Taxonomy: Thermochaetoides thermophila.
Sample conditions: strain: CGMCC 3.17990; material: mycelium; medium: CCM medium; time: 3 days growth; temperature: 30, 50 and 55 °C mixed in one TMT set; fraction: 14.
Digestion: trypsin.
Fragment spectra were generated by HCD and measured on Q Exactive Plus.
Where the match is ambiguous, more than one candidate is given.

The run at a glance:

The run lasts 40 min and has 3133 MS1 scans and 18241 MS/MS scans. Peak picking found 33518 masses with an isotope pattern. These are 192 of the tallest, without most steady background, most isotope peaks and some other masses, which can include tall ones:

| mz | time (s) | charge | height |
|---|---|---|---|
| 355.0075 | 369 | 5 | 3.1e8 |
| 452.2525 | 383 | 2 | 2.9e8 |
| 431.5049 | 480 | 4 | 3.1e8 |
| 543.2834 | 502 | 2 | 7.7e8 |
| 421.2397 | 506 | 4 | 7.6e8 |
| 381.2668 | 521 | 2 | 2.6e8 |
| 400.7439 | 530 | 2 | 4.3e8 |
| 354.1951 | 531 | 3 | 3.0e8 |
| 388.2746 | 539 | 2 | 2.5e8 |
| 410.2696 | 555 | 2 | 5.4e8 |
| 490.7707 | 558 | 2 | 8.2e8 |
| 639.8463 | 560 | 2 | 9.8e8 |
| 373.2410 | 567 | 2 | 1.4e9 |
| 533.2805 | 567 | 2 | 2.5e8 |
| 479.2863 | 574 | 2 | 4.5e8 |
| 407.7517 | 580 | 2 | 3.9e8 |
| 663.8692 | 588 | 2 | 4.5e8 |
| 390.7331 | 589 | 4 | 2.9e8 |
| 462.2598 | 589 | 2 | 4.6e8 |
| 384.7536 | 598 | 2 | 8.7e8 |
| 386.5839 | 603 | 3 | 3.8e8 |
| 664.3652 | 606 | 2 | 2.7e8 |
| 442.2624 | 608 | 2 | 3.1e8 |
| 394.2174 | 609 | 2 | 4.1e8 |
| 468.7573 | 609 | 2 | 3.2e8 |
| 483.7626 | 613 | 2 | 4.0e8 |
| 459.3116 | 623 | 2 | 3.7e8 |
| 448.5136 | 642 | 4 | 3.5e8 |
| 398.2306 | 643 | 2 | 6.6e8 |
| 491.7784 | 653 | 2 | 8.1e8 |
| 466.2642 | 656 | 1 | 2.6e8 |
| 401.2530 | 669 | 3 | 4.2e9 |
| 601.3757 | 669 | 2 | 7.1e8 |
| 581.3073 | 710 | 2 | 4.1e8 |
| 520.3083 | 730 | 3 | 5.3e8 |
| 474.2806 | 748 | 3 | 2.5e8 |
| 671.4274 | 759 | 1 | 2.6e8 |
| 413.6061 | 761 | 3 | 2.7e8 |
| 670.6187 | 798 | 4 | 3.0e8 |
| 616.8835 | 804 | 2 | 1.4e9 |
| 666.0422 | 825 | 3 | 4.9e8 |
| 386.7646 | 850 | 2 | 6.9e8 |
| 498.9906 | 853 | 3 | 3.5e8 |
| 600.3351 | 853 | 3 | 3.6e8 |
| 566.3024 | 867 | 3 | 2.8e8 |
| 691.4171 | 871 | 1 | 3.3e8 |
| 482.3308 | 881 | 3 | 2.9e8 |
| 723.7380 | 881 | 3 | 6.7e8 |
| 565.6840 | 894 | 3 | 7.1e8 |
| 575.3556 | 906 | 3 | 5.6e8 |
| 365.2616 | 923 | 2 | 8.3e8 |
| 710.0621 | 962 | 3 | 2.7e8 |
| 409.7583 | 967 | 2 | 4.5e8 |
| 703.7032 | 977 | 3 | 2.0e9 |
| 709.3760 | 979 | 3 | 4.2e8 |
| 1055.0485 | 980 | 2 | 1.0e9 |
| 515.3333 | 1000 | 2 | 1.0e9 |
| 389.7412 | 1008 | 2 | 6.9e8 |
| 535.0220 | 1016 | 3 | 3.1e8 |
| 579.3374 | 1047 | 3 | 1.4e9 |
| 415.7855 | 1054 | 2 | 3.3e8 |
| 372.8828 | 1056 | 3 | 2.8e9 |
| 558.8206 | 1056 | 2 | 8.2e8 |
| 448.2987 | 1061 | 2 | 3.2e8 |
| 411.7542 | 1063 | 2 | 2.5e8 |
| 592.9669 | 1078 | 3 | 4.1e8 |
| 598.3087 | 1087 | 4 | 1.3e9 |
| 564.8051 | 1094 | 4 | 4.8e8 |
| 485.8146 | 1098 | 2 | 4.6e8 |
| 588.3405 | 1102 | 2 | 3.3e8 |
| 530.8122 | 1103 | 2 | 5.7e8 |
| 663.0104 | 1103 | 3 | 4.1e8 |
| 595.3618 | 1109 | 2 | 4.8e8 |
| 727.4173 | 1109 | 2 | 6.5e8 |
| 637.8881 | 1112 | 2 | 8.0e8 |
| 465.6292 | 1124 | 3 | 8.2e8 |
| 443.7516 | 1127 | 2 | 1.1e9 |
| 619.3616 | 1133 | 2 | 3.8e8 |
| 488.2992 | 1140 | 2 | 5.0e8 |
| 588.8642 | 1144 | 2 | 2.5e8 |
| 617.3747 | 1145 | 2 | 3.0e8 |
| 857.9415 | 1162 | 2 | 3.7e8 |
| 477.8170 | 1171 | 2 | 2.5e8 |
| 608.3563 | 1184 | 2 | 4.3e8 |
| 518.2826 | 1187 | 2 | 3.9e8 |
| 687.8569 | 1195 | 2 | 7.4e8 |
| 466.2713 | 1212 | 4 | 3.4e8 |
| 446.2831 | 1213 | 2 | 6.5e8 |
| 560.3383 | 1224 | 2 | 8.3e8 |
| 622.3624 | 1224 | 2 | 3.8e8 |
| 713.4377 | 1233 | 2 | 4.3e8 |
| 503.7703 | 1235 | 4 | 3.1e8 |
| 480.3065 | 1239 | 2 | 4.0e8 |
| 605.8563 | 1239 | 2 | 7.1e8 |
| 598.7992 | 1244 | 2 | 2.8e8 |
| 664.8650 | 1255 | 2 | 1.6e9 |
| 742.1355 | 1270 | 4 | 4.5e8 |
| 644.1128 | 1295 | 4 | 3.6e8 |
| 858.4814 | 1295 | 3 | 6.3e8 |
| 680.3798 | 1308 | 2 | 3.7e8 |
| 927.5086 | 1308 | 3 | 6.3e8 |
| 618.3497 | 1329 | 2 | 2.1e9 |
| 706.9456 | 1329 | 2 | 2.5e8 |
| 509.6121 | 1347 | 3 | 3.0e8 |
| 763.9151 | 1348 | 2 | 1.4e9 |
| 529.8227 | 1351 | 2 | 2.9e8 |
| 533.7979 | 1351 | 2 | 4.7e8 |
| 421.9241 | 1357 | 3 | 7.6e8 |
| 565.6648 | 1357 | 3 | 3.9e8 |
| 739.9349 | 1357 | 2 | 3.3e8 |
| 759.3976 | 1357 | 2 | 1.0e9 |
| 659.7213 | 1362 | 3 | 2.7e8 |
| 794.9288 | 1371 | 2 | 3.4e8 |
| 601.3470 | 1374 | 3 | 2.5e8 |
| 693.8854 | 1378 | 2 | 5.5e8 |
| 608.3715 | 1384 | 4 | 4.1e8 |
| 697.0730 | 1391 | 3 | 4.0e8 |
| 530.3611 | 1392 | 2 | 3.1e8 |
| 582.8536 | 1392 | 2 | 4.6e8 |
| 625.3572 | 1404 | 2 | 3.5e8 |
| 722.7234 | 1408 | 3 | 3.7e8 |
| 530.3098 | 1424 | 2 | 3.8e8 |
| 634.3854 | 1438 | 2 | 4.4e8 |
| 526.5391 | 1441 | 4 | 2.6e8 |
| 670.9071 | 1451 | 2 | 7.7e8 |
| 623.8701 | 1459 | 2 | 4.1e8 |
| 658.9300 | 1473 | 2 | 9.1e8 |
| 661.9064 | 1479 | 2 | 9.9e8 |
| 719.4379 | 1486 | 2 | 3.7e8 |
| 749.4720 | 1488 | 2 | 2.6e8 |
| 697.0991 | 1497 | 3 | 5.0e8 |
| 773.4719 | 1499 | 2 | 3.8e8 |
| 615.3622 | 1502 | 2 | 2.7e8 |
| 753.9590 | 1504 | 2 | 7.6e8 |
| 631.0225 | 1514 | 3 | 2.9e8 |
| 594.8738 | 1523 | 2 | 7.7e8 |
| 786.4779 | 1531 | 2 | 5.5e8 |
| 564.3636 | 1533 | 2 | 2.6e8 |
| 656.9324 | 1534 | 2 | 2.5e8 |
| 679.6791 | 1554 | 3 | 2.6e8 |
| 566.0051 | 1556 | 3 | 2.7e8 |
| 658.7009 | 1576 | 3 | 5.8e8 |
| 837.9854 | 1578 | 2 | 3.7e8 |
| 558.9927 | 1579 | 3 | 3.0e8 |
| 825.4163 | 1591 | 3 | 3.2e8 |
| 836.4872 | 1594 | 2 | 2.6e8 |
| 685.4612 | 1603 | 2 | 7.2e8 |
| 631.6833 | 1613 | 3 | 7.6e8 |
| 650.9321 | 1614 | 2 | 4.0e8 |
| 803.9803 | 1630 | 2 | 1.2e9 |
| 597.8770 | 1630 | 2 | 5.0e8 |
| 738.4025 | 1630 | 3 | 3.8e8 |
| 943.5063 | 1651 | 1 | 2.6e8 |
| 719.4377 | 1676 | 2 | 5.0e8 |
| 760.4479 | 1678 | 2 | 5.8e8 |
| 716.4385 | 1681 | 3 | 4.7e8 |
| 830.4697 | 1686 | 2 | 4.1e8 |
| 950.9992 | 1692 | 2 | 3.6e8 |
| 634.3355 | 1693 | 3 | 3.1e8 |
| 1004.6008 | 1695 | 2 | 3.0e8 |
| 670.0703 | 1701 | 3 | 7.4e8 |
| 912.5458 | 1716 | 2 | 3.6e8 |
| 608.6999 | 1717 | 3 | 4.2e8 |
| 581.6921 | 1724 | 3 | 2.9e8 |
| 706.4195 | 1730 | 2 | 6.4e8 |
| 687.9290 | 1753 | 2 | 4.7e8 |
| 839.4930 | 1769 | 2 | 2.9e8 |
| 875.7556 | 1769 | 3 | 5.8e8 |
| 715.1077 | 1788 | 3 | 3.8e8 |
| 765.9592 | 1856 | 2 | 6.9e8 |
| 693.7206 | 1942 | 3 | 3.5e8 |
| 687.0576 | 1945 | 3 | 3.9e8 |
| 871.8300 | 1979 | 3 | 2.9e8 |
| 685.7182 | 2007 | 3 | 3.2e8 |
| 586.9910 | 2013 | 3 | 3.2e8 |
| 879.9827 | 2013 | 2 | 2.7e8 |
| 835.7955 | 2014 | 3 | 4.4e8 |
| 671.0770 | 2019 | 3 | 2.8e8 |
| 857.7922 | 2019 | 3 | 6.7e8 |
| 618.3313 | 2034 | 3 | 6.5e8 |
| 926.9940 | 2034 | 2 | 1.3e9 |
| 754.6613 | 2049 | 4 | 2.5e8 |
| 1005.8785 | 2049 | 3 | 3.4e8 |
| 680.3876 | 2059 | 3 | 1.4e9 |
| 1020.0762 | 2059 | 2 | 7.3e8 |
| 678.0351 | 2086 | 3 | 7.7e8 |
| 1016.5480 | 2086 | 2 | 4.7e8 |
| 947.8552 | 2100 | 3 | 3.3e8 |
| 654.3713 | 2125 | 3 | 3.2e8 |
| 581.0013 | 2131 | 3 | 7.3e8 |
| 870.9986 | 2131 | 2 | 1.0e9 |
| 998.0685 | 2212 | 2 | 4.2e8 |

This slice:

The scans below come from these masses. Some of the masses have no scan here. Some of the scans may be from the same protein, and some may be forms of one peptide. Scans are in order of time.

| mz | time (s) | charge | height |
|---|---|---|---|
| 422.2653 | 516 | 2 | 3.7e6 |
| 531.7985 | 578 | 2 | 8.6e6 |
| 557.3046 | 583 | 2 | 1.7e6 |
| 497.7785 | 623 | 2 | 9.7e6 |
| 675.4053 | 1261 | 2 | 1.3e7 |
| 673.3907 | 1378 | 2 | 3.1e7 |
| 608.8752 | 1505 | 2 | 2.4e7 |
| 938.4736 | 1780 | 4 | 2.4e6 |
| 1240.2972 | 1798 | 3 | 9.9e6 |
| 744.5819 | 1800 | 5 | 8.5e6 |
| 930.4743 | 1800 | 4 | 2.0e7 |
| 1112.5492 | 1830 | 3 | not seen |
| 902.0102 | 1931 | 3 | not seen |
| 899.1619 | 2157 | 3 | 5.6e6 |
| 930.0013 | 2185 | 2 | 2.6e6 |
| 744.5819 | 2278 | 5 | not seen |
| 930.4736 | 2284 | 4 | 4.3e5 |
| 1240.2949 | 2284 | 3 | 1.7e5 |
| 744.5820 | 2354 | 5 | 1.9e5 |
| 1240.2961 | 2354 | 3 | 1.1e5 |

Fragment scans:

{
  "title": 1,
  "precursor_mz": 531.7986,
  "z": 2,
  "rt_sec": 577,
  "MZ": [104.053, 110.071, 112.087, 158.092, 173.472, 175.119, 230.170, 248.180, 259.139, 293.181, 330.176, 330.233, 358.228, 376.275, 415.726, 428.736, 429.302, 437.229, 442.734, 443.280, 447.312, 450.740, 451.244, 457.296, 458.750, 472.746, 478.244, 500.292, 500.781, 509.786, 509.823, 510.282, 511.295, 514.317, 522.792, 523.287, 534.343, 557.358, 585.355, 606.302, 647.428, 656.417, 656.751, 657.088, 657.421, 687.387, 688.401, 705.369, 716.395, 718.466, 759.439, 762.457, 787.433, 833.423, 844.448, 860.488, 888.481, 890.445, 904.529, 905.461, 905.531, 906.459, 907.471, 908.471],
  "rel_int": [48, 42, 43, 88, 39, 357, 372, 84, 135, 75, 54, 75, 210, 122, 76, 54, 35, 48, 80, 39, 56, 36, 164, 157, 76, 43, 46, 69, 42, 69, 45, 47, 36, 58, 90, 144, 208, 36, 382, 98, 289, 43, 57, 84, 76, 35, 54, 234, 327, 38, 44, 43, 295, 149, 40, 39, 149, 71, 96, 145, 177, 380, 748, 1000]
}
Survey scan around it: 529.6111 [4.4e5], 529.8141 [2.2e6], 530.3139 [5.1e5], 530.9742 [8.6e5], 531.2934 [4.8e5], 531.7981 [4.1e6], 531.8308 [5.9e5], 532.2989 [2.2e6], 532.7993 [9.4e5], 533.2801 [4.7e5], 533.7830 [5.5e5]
What each peak is: {"y(1) +R": 175.119, "y(4) +MAT": 478.244, "y(5) +Q": 606.302, "y(6) +V": 705.369, "b(1) +[+229.1629]-Q": 358.228, "b(2) +V": 457.296, "b(3) +Q": 585.355, "b(4) +M": 716.395, "b(5) +A": 787.433, "b(6) +T": 888.481, "y(1)-NH3": 158.092, "y(2)-NH3": 259.139, "y(3)-NH3": 330.176, "a(1)": 330.233, "a(2)": 429.302, "a(3)": 557.358, "a(4)": 688.401, "a(5)": 759.439, "a(6)": 860.488, "precursor-H2O 2+": 522.792, "precursor-NH3 2+": 523.287, "immonium M": 104.053, "immonium R-NH3": 112.087, "tag ion": 230.170}
Likeliest peptide: [+229.1629]-QVQMATR
How sure: 0.99

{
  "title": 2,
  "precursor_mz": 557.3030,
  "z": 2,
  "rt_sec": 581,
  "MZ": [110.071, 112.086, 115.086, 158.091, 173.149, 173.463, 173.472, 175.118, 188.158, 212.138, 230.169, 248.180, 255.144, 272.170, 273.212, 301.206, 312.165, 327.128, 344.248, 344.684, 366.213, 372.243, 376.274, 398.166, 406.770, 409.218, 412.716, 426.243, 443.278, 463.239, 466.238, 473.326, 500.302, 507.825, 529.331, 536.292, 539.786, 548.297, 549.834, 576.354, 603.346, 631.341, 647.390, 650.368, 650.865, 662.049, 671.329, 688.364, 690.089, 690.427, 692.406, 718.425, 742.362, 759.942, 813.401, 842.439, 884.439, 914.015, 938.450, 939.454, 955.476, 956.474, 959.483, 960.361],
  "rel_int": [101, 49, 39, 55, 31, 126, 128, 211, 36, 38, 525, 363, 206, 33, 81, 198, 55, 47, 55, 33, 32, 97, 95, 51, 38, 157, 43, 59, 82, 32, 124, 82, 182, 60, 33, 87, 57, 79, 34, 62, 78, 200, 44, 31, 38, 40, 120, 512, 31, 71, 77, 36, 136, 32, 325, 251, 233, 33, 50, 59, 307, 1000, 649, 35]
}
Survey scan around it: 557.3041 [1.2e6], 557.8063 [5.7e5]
What each peak is: {"y(1) +R": 175.118, "y(2) +P": 272.170, "y(4) +PG": 426.243, "y(7) +GMG": 671.329, "y(8) +A": 742.362, "y(9) +A": 813.401, "b(1) +[+229.1629]-A": 301.206, "b(2) +A": 372.243, "b(3) +A": 443.278, "b(4) +G": 500.302, "b(5) +M": 631.341, "b(6) +G": 688.364, "b(8) +PG": 842.439, "y(1)-NH3": 158.091, "y(2)-NH3": 255.144, "y(3)-NH3": 312.165, "y(4)-NH3": 409.218, "y(5)-NH3": 466.238, "a(1)": 273.212, "a(2)": 344.248, "a(5)": 603.346, "precursor-H2O 2+": 548.297, "immonium R-NH3": 112.086, "tag ion": 230.169}
Likeliest peptide: [+229.1629]-AAAGMGPGPR
How sure: 0.99

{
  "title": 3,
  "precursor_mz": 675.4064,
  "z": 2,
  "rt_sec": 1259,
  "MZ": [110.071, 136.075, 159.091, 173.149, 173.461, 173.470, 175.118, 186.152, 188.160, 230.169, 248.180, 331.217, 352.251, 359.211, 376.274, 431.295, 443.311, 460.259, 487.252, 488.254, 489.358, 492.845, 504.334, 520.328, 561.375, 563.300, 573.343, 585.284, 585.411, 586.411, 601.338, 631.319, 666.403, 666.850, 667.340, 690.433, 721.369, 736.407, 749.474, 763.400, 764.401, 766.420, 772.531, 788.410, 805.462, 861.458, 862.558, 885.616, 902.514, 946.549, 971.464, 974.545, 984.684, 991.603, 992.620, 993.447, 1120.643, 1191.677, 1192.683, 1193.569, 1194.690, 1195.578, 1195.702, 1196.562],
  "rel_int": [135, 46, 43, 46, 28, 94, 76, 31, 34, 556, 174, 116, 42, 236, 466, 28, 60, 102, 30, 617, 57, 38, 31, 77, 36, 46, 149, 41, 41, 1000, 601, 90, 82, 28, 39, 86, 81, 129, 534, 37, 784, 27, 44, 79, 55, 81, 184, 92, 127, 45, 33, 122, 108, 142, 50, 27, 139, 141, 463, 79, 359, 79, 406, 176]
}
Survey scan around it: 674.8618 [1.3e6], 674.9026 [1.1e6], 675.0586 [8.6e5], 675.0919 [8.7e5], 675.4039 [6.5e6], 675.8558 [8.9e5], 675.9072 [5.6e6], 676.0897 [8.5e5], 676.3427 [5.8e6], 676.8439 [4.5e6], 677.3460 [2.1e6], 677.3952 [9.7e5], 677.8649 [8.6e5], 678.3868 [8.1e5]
What each peak is: {"y(1) +K[+229.1629]": 376.274, "y(2) +I": 489.358, "y(3) +P": 586.411, "y(4) +Y": 749.474, "y(5) +I": 862.558, "y(6) +E": 991.603, "b(1) +[+229.1629]-E": 359.211, "b(2) +E": 488.254, "b(3) +I": 601.338, "b(4) +Y": 764.401, "b(5) +P": 861.458, "b(6) +I": 974.545, "a(1)": 331.217, "a(2)": 460.259, "a(3)": 573.343, "a(4)": 736.407, "precursor-H2O 2+": 666.403, "immonium Y": 136.075, "tag ion": 230.169}
Likeliest peptide: [+229.1629]-EEIYPIK[+229.1629]
How sure: 0.99

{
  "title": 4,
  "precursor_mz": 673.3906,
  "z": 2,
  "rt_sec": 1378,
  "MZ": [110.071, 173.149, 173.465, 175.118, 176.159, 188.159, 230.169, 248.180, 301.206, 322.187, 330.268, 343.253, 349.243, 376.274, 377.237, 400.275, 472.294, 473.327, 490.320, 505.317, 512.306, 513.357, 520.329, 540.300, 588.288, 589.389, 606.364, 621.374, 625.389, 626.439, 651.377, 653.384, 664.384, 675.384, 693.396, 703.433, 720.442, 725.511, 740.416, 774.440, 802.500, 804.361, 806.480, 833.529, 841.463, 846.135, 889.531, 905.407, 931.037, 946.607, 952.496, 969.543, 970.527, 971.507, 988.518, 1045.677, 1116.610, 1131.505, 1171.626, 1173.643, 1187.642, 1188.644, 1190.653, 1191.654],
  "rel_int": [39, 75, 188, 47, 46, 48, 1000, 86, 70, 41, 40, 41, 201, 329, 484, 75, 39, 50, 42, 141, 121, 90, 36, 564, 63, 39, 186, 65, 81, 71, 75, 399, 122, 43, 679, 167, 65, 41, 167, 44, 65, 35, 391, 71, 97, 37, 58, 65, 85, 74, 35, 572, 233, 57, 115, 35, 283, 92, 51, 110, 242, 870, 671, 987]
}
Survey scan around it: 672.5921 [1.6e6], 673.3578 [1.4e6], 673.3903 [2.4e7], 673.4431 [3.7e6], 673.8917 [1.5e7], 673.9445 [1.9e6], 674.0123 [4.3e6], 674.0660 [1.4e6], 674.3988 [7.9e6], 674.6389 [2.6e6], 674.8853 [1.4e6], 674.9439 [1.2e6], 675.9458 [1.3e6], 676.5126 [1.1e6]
What each peak is: {"y(1) +K[+229.1629]": 376.274, "y(2) +E": 505.317, "y(3) +T": 606.364, "y(4) +S": 693.396, "y(5) +I": 806.480, "y(6) +Y": 969.543, "b(1) +[+229.1629]-F": 377.237, "b(2) +Y": 540.300, "b(3) +I": 653.384, "b(4) +S": 740.416, "b(5) +T": 841.463, "y(4)-H2O": 675.384, "b(6)-H2O": 952.496, "a(1)": 349.243, "a(2)": 512.306, "a(3)": 625.389, "precursor-H2O 2+": 664.384, "tag ion": 230.169}
Likeliest peptide: [+229.1629]-FYISTEK[+229.1629]
How sure: 0.99
Further peaks fit a co-eluting peptide: [+229.1629]-IFVGGVSPETTDHEFR (3+, m/z 674.01): y(1) 175.118, y(2) 322.187, b(2) 490.320, y(4) 588.288, b(3) 589.389, b(5) 703.433, b(6) 802.500, y(6) 804.361, b(7) 889.531, y(7) 905.407, y(9) 1131.505

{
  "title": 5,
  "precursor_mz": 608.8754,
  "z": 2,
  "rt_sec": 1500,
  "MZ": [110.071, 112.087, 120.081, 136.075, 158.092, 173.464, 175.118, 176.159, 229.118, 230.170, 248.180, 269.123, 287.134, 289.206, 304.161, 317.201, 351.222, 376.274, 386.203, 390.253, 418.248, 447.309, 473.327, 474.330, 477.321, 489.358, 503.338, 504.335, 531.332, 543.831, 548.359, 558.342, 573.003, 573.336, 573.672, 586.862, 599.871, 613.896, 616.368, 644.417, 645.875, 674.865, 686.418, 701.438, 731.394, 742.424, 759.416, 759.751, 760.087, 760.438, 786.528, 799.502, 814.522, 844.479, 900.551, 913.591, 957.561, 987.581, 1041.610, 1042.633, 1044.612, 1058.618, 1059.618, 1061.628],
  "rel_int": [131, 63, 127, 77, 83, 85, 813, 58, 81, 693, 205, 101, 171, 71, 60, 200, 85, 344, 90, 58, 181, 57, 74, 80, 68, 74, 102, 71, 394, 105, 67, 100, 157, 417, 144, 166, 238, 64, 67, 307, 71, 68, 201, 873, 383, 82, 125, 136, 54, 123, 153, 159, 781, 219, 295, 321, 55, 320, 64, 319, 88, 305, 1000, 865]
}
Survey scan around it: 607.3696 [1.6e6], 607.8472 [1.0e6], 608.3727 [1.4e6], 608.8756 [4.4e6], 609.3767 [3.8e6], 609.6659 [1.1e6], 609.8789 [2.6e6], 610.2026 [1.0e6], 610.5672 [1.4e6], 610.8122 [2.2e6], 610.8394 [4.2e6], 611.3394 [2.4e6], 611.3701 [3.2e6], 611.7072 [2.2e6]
What each peak is: {"y(1) +R": 175.118, "y(2) +E": 304.161, "y(5) +GLV": 573.336, "y(6) +I": 686.418, "y(7) +I": 799.502, "y(8) +T": 900.551, "b(1) +[+229.1629]-S": 317.201, "b(2) +T": 418.248, "b(3) +I": 531.332, "b(4) +I": 644.417, "b(5) +G": 701.438, "b(6) +L": 814.522, "b(7) +V": 913.591, "b(8) +E": 1042.633, "y(1)-NH3": 158.092, "y(2)-NH3": 287.134, "y(3)-NH3": 386.203, "a(1)": 289.206, "a(2)": 390.253, "a(3)": 503.338, "a(6)": 786.528, "precursor-H2O 2+": 599.871, "internal-VE": 229.118, "immonium R-NH3": 112.087, "tag ion": 230.170}
Likeliest peptide: [+229.1629]-STIIGLVER
How sure: 0.99

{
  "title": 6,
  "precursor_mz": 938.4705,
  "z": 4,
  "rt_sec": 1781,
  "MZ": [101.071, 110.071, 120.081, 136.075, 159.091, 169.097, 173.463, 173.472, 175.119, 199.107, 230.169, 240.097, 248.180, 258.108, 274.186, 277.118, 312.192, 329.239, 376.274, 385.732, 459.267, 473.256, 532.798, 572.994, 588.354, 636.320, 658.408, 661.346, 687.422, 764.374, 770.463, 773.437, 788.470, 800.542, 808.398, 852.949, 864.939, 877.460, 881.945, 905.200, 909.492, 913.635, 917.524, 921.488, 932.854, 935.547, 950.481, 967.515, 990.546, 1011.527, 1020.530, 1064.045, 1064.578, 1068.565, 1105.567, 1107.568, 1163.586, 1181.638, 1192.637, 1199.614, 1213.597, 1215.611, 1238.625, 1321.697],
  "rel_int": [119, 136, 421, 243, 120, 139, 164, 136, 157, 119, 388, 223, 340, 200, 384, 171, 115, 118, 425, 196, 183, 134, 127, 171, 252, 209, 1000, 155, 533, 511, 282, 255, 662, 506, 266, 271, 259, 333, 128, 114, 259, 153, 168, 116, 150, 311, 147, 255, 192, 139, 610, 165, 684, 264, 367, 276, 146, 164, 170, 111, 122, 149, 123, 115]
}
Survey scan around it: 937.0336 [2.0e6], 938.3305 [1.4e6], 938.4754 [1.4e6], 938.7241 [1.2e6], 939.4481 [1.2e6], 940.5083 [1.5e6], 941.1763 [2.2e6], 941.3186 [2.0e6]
What each peak is: {"y(1) +K[+229.1629]": 376.274, "y(4) +PNA": 658.408, "y(5) +D": 773.437, "y(7) +GH": 967.515, "y(8) +T": 1068.565, "y(9) +I": 1181.638, "y(12) 2+ +TW[+31.9898]D": 808.398, "y(13) 2+ +I": 864.939, "y(14) 2+ +I": 921.488, "y(16) 2+ +PT": 1020.530, "y(17) 2+ +S": 1064.045, "y(18) 2+ +S": 1107.568, "y(20) 2+ +SE": 1215.611, "b(1) +[+229.1629]-V": 329.239, "b(4) +TGT": 588.354, "b(5) +V": 687.422, "b(6) +T": 788.470, "b(7) +F": 935.547, "b(8) +E": 1064.578, "b(9) +Q": 1192.637, "b(10) +E": 1321.697, "y(7)-NH3": 950.481, "y(16)-H2O 2+": 1011.527, "y(19)-NH3 2+": 1163.586, "b(6)-H2O": 770.463, "b(7)-H2O": 917.524, "internal-PT": 199.107, "internal-EQ-H2O": 240.097, "internal-EQ": 258.108, "internal-FE": 277.118, "internal-PTI": 312.192, "immonium Q": 101.071, "immonium H": 110.071, "immonium F": 120.081, "immonium W": 159.091, "tag ion": 230.169}
Likeliest peptide: [+229.1629]-VTGTVTFEQESESSPTIITW[+31.9898]DITGHDPNAK[+229.1629]
How sure: 0.85

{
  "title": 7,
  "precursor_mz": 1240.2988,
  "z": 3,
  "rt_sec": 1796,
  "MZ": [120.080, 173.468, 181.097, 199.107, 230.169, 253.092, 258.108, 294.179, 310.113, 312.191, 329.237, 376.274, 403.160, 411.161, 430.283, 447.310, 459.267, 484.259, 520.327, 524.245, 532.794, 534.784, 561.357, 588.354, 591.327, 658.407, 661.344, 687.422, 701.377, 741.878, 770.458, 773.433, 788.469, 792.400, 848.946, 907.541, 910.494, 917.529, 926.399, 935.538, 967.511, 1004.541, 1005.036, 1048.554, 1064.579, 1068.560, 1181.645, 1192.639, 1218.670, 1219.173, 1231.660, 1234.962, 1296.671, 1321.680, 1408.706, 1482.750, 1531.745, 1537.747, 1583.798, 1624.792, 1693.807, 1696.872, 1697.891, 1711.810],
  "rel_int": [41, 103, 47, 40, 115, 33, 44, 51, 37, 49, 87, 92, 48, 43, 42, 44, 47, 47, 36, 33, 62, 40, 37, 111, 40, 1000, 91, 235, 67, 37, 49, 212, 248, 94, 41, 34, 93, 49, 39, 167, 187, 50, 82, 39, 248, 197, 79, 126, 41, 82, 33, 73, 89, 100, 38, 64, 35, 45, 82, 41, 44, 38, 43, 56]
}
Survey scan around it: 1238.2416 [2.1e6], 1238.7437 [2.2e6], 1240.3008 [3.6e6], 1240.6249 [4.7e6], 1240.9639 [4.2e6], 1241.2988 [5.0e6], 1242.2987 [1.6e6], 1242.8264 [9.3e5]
Against scan 6, the neutral mass is about 31.98 Da lighter. Recurring here: that scan's b(9), b(10), y(1), y(4), y(5), y(7), y(8) and y(9). Moved by the same mass, divided by the ion's charge: that scan's y(12) 2+ to 792.400, y(13) 2+ to 848.946, y(16) 2+ to 1004.541.
What each peak is: {"y(1) +K[+229.1629]": 376.274, "y(2) +A": 447.310, "y(3) +N": 561.357, "y(4) +P": 658.407, "y(5) +D": 773.433, "y(6) +H": 910.494, "y(7) +G": 967.511, "y(7) 2+": 484.259, "y(8) +T": 1068.560, "y(8) 2+": 534.784, "y(9) +I": 1181.645, "y(9) 2+": 591.327, "y(10) +D": 1296.671, "y(11) +W": 1482.750, "y(11) 2+": 741.878, "y(12) +T": 1583.798, "y(12) 2+": 792.400, "y(13) +I": 1696.872, "y(13) 2+": 848.946, "y(16) 2+ +PTI": 1004.541, "b(1) +[+229.1629]-V": 329.237, "b(2) +T": 430.283, "b(4) +GT": 588.354, "b(5) +V": 687.422, "b(6) +T": 788.469, "b(7) +F": 935.538, "b(8) +E": 1064.579, "b(9) +Q": 1192.639, "b(10) +E": 1321.680, "b(11) +S": 1408.706, "b(12) +E": 1537.747, "b(13) +S": 1624.792, "b(14) +S": 1711.810, "b(6)-H2O": 770.458, "b(7)-H2O": 917.529, "b(14)-H2O": 1693.807, "a(7)": 907.541, "internal-PT-H2O": 181.097, "internal-PT": 199.107, "internal-HD": 253.092, "internal-EQ": 258.108, "internal-PTI-H2O": 294.179, "internal-GHD": 310.113, "internal-PTI": 312.191, "internal-TWD": 403.160, "internal-TGHD": 411.161, "immonium F": 120.080, "tag ion": 230.169, "y(16) 2+ M+1": 1005.036}
Likeliest peptide: [+229.1629]-VTGTVTFEQESESSPTIITWDITGHDPNAK[+229.1629]
How sure: 0.99

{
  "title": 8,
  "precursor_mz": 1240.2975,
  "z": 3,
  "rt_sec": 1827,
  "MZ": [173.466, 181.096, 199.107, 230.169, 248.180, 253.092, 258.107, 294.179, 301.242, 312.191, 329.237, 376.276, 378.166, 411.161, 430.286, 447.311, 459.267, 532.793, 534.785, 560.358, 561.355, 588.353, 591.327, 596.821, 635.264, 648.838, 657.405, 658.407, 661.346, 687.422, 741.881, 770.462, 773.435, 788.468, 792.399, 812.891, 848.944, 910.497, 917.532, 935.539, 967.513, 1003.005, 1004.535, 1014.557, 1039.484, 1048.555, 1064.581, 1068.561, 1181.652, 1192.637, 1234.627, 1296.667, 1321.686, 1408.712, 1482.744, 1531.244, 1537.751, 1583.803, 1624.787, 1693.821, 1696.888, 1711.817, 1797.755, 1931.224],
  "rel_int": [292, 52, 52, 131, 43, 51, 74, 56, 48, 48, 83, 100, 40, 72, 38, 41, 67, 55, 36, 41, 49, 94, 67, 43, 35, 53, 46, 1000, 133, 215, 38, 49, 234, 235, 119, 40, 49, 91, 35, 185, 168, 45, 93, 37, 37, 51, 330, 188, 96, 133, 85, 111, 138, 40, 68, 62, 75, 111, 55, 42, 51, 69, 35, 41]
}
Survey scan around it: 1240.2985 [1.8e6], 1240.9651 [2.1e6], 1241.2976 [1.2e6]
Same precursor as scan 7. Recurring here: scan 7's y(10), y(11), y(11) 2+, y(12), y(12) 2+, y(13), y(13) 2+ and y(16) 2+.
What each peak is: {"y(1) +K[+229.1629]": 376.276, "y(2) +A": 447.311, "y(3) +N": 561.355, "y(4) +P": 658.407, "y(5) +D": 773.435, "y(6) +H": 910.497, "y(7) +G": 967.513, "y(8) +T": 1068.561, "y(8) 2+": 534.785, "y(9) +I": 1181.652, "y(9) 2+": 591.327, "y(10) +D": 1296.667, "y(10) 2+": 648.838, "y(11) +W": 1482.744, "y(11) 2+": 741.881, "y(12) +T": 1583.803, "y(12) 2+": 792.399, "y(13) +I": 1696.888, "y(13) 2+": 848.944, "y(16) 2+ +PTI": 1004.535, "b(1) +[+229.1629]-V": 329.237, "b(2) +T": 430.286, "b(4) +GT": 588.353, "b(5) +V": 687.422, "b(6) +T": 788.468, "b(7) +F": 935.539, "b(8) +E": 1064.581, "b(9) +Q": 1192.637, "b(10) +E": 1321.686, "b(11) +S": 1408.712, "b(12) +E": 1537.751, "b(13) +S": 1624.787, "b(14) +S": 1711.817, "b(26) 2+": 1531.244, "b(6)-H2O": 770.462, "b(7)-H2O": 917.532, "b(14)-H2O": 1693.821, "a(1)": 301.242, "a(4)": 560.358, "precursor-NH3 3+": 1234.627, "internal-PT-H2O": 181.096, "internal-PT": 199.107, "internal-HD": 253.092, "internal-EQ": 258.107, "internal-PTI-H2O": 294.179, "internal-PTI": 312.191, "internal-TFE": 378.166, "internal-TGHD": 411.161, "tag ion": 230.169}
Likeliest peptide: [+229.1629]-VTGTVTFEQESESSPTIITWDITGHDPNAK[+229.1629]
How sure: 0.99

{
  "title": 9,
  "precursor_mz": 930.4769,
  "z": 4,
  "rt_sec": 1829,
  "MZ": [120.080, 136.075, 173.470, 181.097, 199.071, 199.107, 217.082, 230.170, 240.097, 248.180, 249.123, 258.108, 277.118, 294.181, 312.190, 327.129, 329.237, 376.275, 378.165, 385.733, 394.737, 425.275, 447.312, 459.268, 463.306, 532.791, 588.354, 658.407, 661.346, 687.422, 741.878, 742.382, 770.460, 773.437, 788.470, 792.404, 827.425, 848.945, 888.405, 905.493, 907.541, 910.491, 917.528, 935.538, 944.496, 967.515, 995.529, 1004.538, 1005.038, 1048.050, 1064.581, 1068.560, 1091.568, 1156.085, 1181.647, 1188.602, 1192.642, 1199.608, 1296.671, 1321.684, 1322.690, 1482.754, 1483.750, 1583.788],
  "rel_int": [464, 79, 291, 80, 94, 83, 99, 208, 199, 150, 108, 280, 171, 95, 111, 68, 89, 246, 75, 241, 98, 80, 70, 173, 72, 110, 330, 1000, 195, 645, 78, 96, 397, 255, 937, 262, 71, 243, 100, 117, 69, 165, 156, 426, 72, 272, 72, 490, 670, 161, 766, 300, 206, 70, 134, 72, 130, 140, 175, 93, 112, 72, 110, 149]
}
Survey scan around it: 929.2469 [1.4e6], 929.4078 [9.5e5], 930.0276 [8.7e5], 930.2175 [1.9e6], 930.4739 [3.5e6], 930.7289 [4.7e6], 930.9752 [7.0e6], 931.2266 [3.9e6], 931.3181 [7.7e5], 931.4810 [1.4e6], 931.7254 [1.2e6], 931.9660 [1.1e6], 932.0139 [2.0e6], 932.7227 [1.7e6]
The same neutral mass as scan 7, at another charge. Recurring here: scan 7's y(9), y(10), y(11), y(11) 2+, y(12), y(12) 2+, y(13) 2+ and y(16) 2+.
What each peak is: {"y(1) +K[+229.1629]": 376.275, "y(2) +A": 447.312, "y(4) +PN": 658.407, "y(5) +D": 773.437, "y(6) +H": 910.491, "y(7) +G": 967.515, "y(8) +T": 1068.560, "y(9) +I": 1181.647, "y(10) +D": 1296.671, "y(11) +W": 1482.754, "y(11) 2+": 741.878, "y(12) +T": 1583.788, "y(12) 2+": 792.404, "y(13) 2+ +I": 848.945, "y(14) 2+ +I": 905.493, "y(16) 2+ +PT": 1004.538, "y(17) 2+ +S": 1048.050, "y(18) 2+ +S": 1091.568, "y(19) 2+ +E": 1156.085, "y(20) 2+ +S": 1199.608, "b(1) +[+229.1629]-V": 329.237, "b(4) +TGT": 588.354, "b(5) +V": 687.422, "b(6) +T": 788.470, "b(7) +F": 935.538, "b(8) +E": 1064.581, "b(9) +Q": 1192.642, "b(10) +E": 1321.684, "y(16)-H2O 2+": 995.529, "b(6)-H2O": 770.460, "b(7)-H2O": 917.528, "a(7)": 907.541, "internal-PT-H2O": 181.097, "internal-ES-H2O": 199.071, "internal-PT": 199.107, "internal-ES": 217.082, "internal-EQ-H2O": 240.097, "internal-TF": 249.123, "internal-EQ": 258.108, "internal-FE": 277.118, "internal-PTI-H2O": 294.181, "internal-PTI": 312.190, "internal-DPN": 327.129, "internal-TFE": 378.165, "internal-PTII": 425.275, "immonium F": 120.080, "tag ion": 230.170, "y(11) 2+ M+1": 742.382, "y(16) 2+ M+1": 1005.038, "b(10) M+1": 1322.690, "y(11) M+1": 1483.750}
Likeliest peptide: [+229.1629]-VTGTVTFEQESESSPTIITWDITGHDPNAK[+229.1629]
How sure: 0.99

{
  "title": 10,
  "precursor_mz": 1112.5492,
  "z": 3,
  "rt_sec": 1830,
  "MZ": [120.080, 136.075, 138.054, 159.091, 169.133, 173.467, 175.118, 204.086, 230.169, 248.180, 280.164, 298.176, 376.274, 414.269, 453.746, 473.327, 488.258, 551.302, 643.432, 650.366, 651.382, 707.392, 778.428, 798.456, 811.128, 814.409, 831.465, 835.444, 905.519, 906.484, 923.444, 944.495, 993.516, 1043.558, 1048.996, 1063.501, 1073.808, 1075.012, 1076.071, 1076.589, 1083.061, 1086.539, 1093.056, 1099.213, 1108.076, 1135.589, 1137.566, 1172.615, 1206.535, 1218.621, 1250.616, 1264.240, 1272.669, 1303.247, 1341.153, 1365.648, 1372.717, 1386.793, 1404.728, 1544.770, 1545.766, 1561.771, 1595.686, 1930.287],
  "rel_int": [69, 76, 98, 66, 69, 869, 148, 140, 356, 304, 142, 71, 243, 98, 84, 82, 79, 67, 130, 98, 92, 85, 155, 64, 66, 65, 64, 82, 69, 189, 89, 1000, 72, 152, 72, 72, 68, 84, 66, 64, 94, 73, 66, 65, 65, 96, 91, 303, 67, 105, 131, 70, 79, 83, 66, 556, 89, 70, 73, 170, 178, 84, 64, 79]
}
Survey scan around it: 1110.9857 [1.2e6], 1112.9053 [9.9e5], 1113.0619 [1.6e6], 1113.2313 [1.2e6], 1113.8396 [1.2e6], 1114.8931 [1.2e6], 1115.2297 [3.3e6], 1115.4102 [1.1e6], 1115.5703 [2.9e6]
What each peak is: {"y(1) +R": 175.118, "y(9)": 944.495, "y(10) +V": 1043.558, "y(11) +E": 1172.615, "y(13) +TV": 1372.717, "y(15) +GD": 1544.770, "b(3) +[+229.1629]-YSA": 551.302, "b(4) +V": 650.366, "b(5) +G": 707.392, "b(6) +A": 778.428, "b(7) +G": 835.444, "b(8) +A": 906.484, "b(9) +S": 993.516, "b(11) +AA": 1135.589, "b(12) +D": 1250.616, "b(13) +D": 1365.648, "immonium Y": 136.075, "tag ion": 230.169, "y(15) M+1": 1545.766}
Likeliest peptide: [+229.1629]-YSAVGAGASAADDP[+15.9949]VTIGDTVEVPGNMLGTVR
How sure: 0.90

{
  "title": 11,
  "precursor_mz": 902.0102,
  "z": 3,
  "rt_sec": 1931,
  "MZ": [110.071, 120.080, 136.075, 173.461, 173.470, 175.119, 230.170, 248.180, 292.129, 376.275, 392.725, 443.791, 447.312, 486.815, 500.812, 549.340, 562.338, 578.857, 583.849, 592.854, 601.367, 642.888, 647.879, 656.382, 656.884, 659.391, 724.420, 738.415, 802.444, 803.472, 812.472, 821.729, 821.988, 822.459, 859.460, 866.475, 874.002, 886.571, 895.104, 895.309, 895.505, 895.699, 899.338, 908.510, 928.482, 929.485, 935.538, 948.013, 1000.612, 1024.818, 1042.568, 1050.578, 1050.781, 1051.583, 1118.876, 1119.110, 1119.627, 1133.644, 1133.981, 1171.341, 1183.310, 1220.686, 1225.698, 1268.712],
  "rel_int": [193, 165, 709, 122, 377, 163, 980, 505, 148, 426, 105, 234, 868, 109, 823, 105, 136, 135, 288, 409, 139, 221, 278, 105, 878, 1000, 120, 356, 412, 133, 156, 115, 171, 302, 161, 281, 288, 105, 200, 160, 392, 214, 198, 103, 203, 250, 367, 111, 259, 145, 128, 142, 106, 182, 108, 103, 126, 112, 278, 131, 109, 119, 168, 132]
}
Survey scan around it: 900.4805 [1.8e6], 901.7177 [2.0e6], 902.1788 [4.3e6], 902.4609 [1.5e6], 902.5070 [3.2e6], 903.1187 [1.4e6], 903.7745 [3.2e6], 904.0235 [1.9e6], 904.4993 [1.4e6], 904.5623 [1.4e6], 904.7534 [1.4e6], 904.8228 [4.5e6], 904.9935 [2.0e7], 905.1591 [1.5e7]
What each peak is: nothing assigned
Likeliest peptide: none found

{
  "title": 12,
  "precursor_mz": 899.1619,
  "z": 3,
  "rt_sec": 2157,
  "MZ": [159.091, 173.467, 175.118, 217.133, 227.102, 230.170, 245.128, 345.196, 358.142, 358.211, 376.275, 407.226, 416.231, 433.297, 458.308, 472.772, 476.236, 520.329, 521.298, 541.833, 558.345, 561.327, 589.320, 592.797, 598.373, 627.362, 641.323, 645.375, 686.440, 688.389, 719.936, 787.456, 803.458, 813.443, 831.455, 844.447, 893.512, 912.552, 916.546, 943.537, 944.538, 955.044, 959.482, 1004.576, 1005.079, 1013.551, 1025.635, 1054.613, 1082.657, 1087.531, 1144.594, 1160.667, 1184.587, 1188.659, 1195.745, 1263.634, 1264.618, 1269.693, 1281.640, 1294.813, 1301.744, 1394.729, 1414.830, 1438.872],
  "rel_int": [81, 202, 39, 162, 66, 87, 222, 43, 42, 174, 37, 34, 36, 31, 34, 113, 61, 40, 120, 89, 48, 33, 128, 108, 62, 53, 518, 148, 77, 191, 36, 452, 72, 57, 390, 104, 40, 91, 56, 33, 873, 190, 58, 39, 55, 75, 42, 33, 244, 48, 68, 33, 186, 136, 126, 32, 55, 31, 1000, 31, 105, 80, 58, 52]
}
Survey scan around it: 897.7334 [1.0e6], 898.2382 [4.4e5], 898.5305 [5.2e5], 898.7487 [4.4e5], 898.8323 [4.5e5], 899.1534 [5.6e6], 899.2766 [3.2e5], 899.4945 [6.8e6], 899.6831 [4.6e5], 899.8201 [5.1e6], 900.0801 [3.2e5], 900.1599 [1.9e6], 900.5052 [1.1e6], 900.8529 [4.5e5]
What each peak is: {"y(1) +R": 175.118, "y(4) +AVL": 458.308, "y(7) +QEE": 844.447, "y(8) +D": 959.482, "y(9) +Q": 1087.531, "y(10) +P": 1184.587, "y(10) 2+": 592.797, "y(11) +P": 1281.640, "y(11) 2+": 641.323, "y(12) +L": 1394.729, "b(4)": 558.345, "b(5) +S": 645.375, "b(6) +W": 831.455, "b(7) +L": 944.538, "b(9) +PF": 1188.659, "b(10) +L": 1301.744, "b(11) +L": 1414.830, "y(11)-H2O": 1263.634, "y(11)-NH3": 1264.618, "b(5)-H2O": 627.362, "b(6)-H2O": 813.443, "a(6)": 803.458, "a(7)": 916.546, "a(9)": 1160.667, "internal-PF-CO": 217.133, "internal-PF": 245.128, "internal-LPF": 358.211, "immonium W": 159.091, "tag ion": 230.170}
Likeliest peptide: [+229.1629]-GLGTSWLPFLLPPQDQEEAVLR
How sure: 0.99

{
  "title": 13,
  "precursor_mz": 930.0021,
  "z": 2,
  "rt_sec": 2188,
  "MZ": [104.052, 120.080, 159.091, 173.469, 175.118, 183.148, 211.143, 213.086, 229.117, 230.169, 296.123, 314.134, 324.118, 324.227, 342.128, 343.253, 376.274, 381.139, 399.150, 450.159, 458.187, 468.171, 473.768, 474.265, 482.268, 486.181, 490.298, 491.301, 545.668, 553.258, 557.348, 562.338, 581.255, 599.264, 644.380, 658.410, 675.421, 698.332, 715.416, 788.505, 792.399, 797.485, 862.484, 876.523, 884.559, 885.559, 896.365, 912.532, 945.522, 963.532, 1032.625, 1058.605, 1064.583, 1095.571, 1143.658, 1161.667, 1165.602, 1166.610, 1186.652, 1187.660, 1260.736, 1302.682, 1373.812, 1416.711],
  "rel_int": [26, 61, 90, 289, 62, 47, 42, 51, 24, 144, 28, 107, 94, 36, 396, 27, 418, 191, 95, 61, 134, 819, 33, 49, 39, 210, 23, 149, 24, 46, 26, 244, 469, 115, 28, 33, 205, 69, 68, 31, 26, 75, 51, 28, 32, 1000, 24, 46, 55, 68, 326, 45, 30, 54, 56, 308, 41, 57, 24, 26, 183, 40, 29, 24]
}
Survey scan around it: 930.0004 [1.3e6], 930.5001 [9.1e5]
What each peak is: nothing assigned
Likeliest peptide: unidentified

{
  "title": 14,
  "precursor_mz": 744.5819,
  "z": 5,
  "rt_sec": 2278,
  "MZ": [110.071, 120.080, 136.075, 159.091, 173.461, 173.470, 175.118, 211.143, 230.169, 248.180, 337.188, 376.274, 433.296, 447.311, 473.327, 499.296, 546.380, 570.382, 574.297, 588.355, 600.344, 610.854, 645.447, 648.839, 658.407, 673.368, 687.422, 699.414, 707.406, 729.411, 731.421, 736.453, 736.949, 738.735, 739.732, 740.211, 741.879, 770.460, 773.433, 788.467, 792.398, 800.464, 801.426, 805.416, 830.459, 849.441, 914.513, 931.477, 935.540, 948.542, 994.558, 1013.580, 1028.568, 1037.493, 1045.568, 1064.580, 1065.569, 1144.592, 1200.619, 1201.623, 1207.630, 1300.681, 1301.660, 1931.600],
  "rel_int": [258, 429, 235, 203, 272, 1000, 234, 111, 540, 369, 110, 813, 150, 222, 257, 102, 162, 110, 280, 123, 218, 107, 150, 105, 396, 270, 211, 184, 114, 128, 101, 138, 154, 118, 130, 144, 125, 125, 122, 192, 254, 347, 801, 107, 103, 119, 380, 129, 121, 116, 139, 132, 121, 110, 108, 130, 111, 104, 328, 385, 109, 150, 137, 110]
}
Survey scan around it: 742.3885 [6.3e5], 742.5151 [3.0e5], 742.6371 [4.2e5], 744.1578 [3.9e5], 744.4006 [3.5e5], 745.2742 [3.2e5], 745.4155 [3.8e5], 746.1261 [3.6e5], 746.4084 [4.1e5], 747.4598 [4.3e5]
Same neutral mass as scan 7, in a different charge state, but 8 min later. The peaks in common include scan 7's b(7), b(8), y(1), y(2), y(4), y(5), y(11) 2+ and y(12) 2+.
What each peak is: {"y(1) +K[+229.1629]": 376.274, "y(2) +A": 447.311, "y(4) +PN": 658.407, "y(5) +D": 773.433, "y(10) 2+": 648.839, "y(11) 2+ +W": 741.879, "y(12) 2+ +T": 792.398, "b(4)": 588.355, "b(5) +V": 687.422, "b(6) +T": 788.467, "b(7) +F": 935.540, "b(8) +E": 1064.580, "b(6)-H2O": 770.460, "immonium H": 110.071, "immonium F": 120.080, "immonium W": 159.091, "tag ion": 230.169}
Likeliest peptide: [+229.1629]-VTGTVTFEQESESSPTIITWDITGHDPNAK[+229.1629]
How sure: 0.90

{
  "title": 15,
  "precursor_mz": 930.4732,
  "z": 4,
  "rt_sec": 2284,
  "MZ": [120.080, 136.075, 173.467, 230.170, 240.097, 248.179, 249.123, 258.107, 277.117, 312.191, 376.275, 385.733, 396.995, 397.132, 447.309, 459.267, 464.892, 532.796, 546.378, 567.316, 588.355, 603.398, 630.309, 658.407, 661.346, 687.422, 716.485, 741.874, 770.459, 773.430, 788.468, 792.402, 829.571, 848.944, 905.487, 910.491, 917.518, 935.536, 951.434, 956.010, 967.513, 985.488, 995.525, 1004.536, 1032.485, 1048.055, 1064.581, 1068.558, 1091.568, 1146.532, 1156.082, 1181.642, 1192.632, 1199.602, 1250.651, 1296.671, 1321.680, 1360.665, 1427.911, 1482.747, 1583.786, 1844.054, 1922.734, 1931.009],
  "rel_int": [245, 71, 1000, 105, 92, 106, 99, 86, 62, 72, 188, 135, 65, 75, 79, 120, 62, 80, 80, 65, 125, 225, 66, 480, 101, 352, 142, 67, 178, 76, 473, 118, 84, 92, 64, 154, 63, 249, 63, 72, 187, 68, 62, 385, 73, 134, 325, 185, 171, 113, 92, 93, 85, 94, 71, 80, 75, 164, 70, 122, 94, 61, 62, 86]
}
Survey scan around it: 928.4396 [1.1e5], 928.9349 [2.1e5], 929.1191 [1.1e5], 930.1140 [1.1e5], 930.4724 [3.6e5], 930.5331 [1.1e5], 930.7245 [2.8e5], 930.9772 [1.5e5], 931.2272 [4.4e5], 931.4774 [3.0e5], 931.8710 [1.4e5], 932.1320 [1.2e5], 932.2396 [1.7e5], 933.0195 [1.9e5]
Same neutral mass as scan 8, in a different charge state, but 8 min later. The peaks in common include that scan's y(9), y(10), y(11), y(11) 2+, y(12), y(12) 2+, y(13) 2+ and y(16) 2+.
What each peak is: {"y(1) +K[+229.1629]": 376.275, "y(2) +A": 447.309, "y(4) +PN": 658.407, "y(5) +D": 773.430, "y(6) +H": 910.491, "y(7) +G": 967.513, "y(8) +T": 1068.558, "y(9) +I": 1181.642, "y(10) +D": 1296.671, "y(11) +W": 1482.747, "y(11) 2+": 741.874, "y(12) +T": 1583.786, "y(12) 2+": 792.402, "y(13) 2+ +I": 848.944, "y(14) 2+ +I": 905.487, "y(15) 2+ +T": 956.010, "y(16) 2+ +P": 1004.536, "y(17) 2+ +S": 1048.055, "y(18) 2+ +S": 1091.568, "y(19) 2+ +E": 1156.082, "y(20) 2+ +S": 1199.602, "b(4)": 588.355, "b(5) +V": 687.422, "b(6) +T": 788.468, "b(7) +F": 935.536, "b(8) +E": 1064.581, "b(9) +Q": 1192.632, "b(10) +E": 1321.680, "y(16)-H2O 2+": 995.525, "b(6)-H2O": 770.459, "b(7)-H2O": 917.518, "internal-EQ-H2O": 240.097, "internal-TF": 249.123, "internal-EQ": 258.107, "internal-FE": 277.117, "internal-PTI": 312.191, "immonium F": 120.080, "tag ion": 230.170}
Likeliest peptide: [+229.1629]-VTGTVTFEQESESSPTIITWDITGHDPNAK[+229.1629]
How sure: 0.99

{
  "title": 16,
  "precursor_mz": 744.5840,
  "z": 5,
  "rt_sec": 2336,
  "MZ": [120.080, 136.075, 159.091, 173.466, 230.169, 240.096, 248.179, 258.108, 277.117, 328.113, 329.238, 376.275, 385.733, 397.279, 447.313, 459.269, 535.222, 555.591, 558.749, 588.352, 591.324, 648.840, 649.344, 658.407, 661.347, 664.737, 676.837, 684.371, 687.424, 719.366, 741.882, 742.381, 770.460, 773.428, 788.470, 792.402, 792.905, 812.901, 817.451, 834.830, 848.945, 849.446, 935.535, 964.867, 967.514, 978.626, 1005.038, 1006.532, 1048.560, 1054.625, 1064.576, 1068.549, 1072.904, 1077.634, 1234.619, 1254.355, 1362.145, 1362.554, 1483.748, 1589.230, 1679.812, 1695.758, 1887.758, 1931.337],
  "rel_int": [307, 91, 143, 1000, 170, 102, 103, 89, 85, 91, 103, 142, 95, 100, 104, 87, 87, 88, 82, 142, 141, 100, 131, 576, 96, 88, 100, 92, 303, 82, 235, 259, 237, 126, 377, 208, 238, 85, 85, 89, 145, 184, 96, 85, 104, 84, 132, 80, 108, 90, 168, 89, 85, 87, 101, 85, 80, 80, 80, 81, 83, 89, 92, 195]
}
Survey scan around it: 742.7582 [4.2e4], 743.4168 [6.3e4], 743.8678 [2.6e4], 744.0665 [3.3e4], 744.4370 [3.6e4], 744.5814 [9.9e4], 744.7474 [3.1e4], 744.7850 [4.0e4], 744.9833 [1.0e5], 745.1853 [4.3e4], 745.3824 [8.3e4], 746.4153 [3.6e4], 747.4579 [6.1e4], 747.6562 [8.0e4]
Same neutral mass as scan 9, at another charge, but 8 min later. The peaks in common include scan 9's y(2), y(4), y(5), y(7), y(8), y(11) 2+, y(12) 2+ and y(13) 2+.
What each peak is: {"y(1) +K[+229.1629]": 376.275, "y(2) +A": 447.313, "y(4) +PN": 658.407, "y(5) +D": 773.428, "y(7) +GH": 967.514, "y(8) +T": 1068.549, "y(9) 2+ +I": 591.324, "y(10) 2+ +D": 648.840, "y(11) 2+ +W": 741.882, "y(12) 2+ +T": 792.402, "y(13) 2+ +I": 848.945, "b(1) +[+229.1629]-V": 329.238, "b(4) +TGT": 588.352, "b(5) +V": 687.424, "b(6) +T": 788.470, "b(7) +F": 935.535, "b(8) +E": 1064.576, "b(6)-H2O": 770.460, "internal-EQ-H2O": 240.096, "internal-EQ": 258.108, "internal-FE": 277.117, "immonium F": 120.080, "immonium W": 159.091, "tag ion": 230.169, "y(10) 2+ M+1": 649.344, "y(11) 2+ M+1": 742.381, "y(12) 2+ M+1": 792.905, "y(13) 2+ M+1": 849.446}
Likeliest peptide: [+229.1629]-VTGTVTFEQESESSPTIITWDITGHDPNAK[+229.1629]
How sure: 0.99

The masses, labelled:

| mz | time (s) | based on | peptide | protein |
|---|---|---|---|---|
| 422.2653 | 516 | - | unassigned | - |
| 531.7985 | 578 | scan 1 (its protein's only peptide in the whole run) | [+229.1629]-QVQMATR | Methyltransferase type 11 domain-containing protein (G0SE37) (rests on one peptide) |
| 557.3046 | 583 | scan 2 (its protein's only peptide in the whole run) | [+229.1629]-AAAGMGPGPR | 2-dehydropantoate 2-reductase-like protein (G0S190) (rests on one peptide) |
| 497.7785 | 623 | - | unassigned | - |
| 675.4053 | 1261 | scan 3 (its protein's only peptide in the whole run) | [+229.1629]-EEIYPIK[+229.1629] | acetyl-CoA C-acyltransferase (G0SAJ1) (rests on one peptide) |
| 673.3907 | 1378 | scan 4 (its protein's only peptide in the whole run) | [+229.1629]-FYISTEK[+229.1629] | H/ACA ribonucleoprotein complex subunit (G0SAZ1) (rests on one peptide) |
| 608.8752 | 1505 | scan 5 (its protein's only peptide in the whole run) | [+229.1629]-STIIGLVER | Mating factor A secretion protein STE6-like protein (G0S617) (rests on one peptide) |
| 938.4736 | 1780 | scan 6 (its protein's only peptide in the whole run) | [+229.1629]-VTGTVTFEQESESSPTIITW[+31.9898]DITGHDPNAK[+229.1629] | Superoxide dismutase [Cu-Zn] (G0S1F8) (rests on one peptide) |
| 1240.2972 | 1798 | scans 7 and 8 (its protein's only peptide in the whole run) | [+229.1629]-VTGTVTFEQESESSPTIITWDITGHDPNAK[+229.1629] | Superoxide dismutase [Cu-Zn] (G0S1F8) (rests on one peptide) |
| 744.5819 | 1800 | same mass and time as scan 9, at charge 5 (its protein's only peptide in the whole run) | [+229.1629]-VTGTVTFEQESESSPTIITWDITGHDPNAK[+229.1629] | Superoxide dismutase [Cu-Zn] (G0S1F8) (rests on one peptide) |
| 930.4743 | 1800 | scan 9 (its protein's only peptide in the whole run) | [+229.1629]-VTGTVTFEQESESSPTIITWDITGHDPNAK[+229.1629] | Superoxide dismutase [Cu-Zn] (G0S1F8) (rests on one peptide) |
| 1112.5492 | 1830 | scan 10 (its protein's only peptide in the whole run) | [+229.1629]-YSAVGAGASAADDP[+15.9949]VTIGDTVEVPGNMLGTVR | Putative nuclear fusion protein (G0SDV8) (rests on one peptide) |
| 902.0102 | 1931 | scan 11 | unassigned | - |
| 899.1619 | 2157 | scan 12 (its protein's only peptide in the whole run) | [+229.1629]-GLGTSWLPFLLPPQDQEEAVLR | Peroxisomal biogenesis factor 3-like protein (G0S4R0) (rests on one peptide) |
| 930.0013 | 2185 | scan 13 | unassigned | - |
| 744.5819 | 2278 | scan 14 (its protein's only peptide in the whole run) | [+229.1629]-VTGTVTFEQESESSPTIITWDITGHDPNAK[+229.1629] | Superoxide dismutase [Cu-Zn] (G0S1F8) (rests on one peptide) |
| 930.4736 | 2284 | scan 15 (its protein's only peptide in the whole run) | [+229.1629]-VTGTVTFEQESESSPTIITWDITGHDPNAK[+229.1629] | Superoxide dismutase [Cu-Zn] (G0S1F8) (rests on one peptide) |
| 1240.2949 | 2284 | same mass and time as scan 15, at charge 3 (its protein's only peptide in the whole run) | [+229.1629]-VTGTVTFEQESESSPTIITWDITGHDPNAK[+229.1629] | Superoxide dismutase [Cu-Zn] (G0S1F8) (rests on one peptide) |
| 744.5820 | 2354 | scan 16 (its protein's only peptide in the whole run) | [+229.1629]-VTGTVTFEQESESSPTIITWDITGHDPNAK[+229.1629] | Superoxide dismutase [Cu-Zn] (G0S1F8) (rests on one peptide) |
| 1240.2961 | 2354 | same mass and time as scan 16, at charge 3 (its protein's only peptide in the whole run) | [+229.1629]-VTGTVTFEQESESSPTIITWDITGHDPNAK[+229.1629] | Superoxide dismutase [Cu-Zn] (G0S1F8) (rests on one peptide) |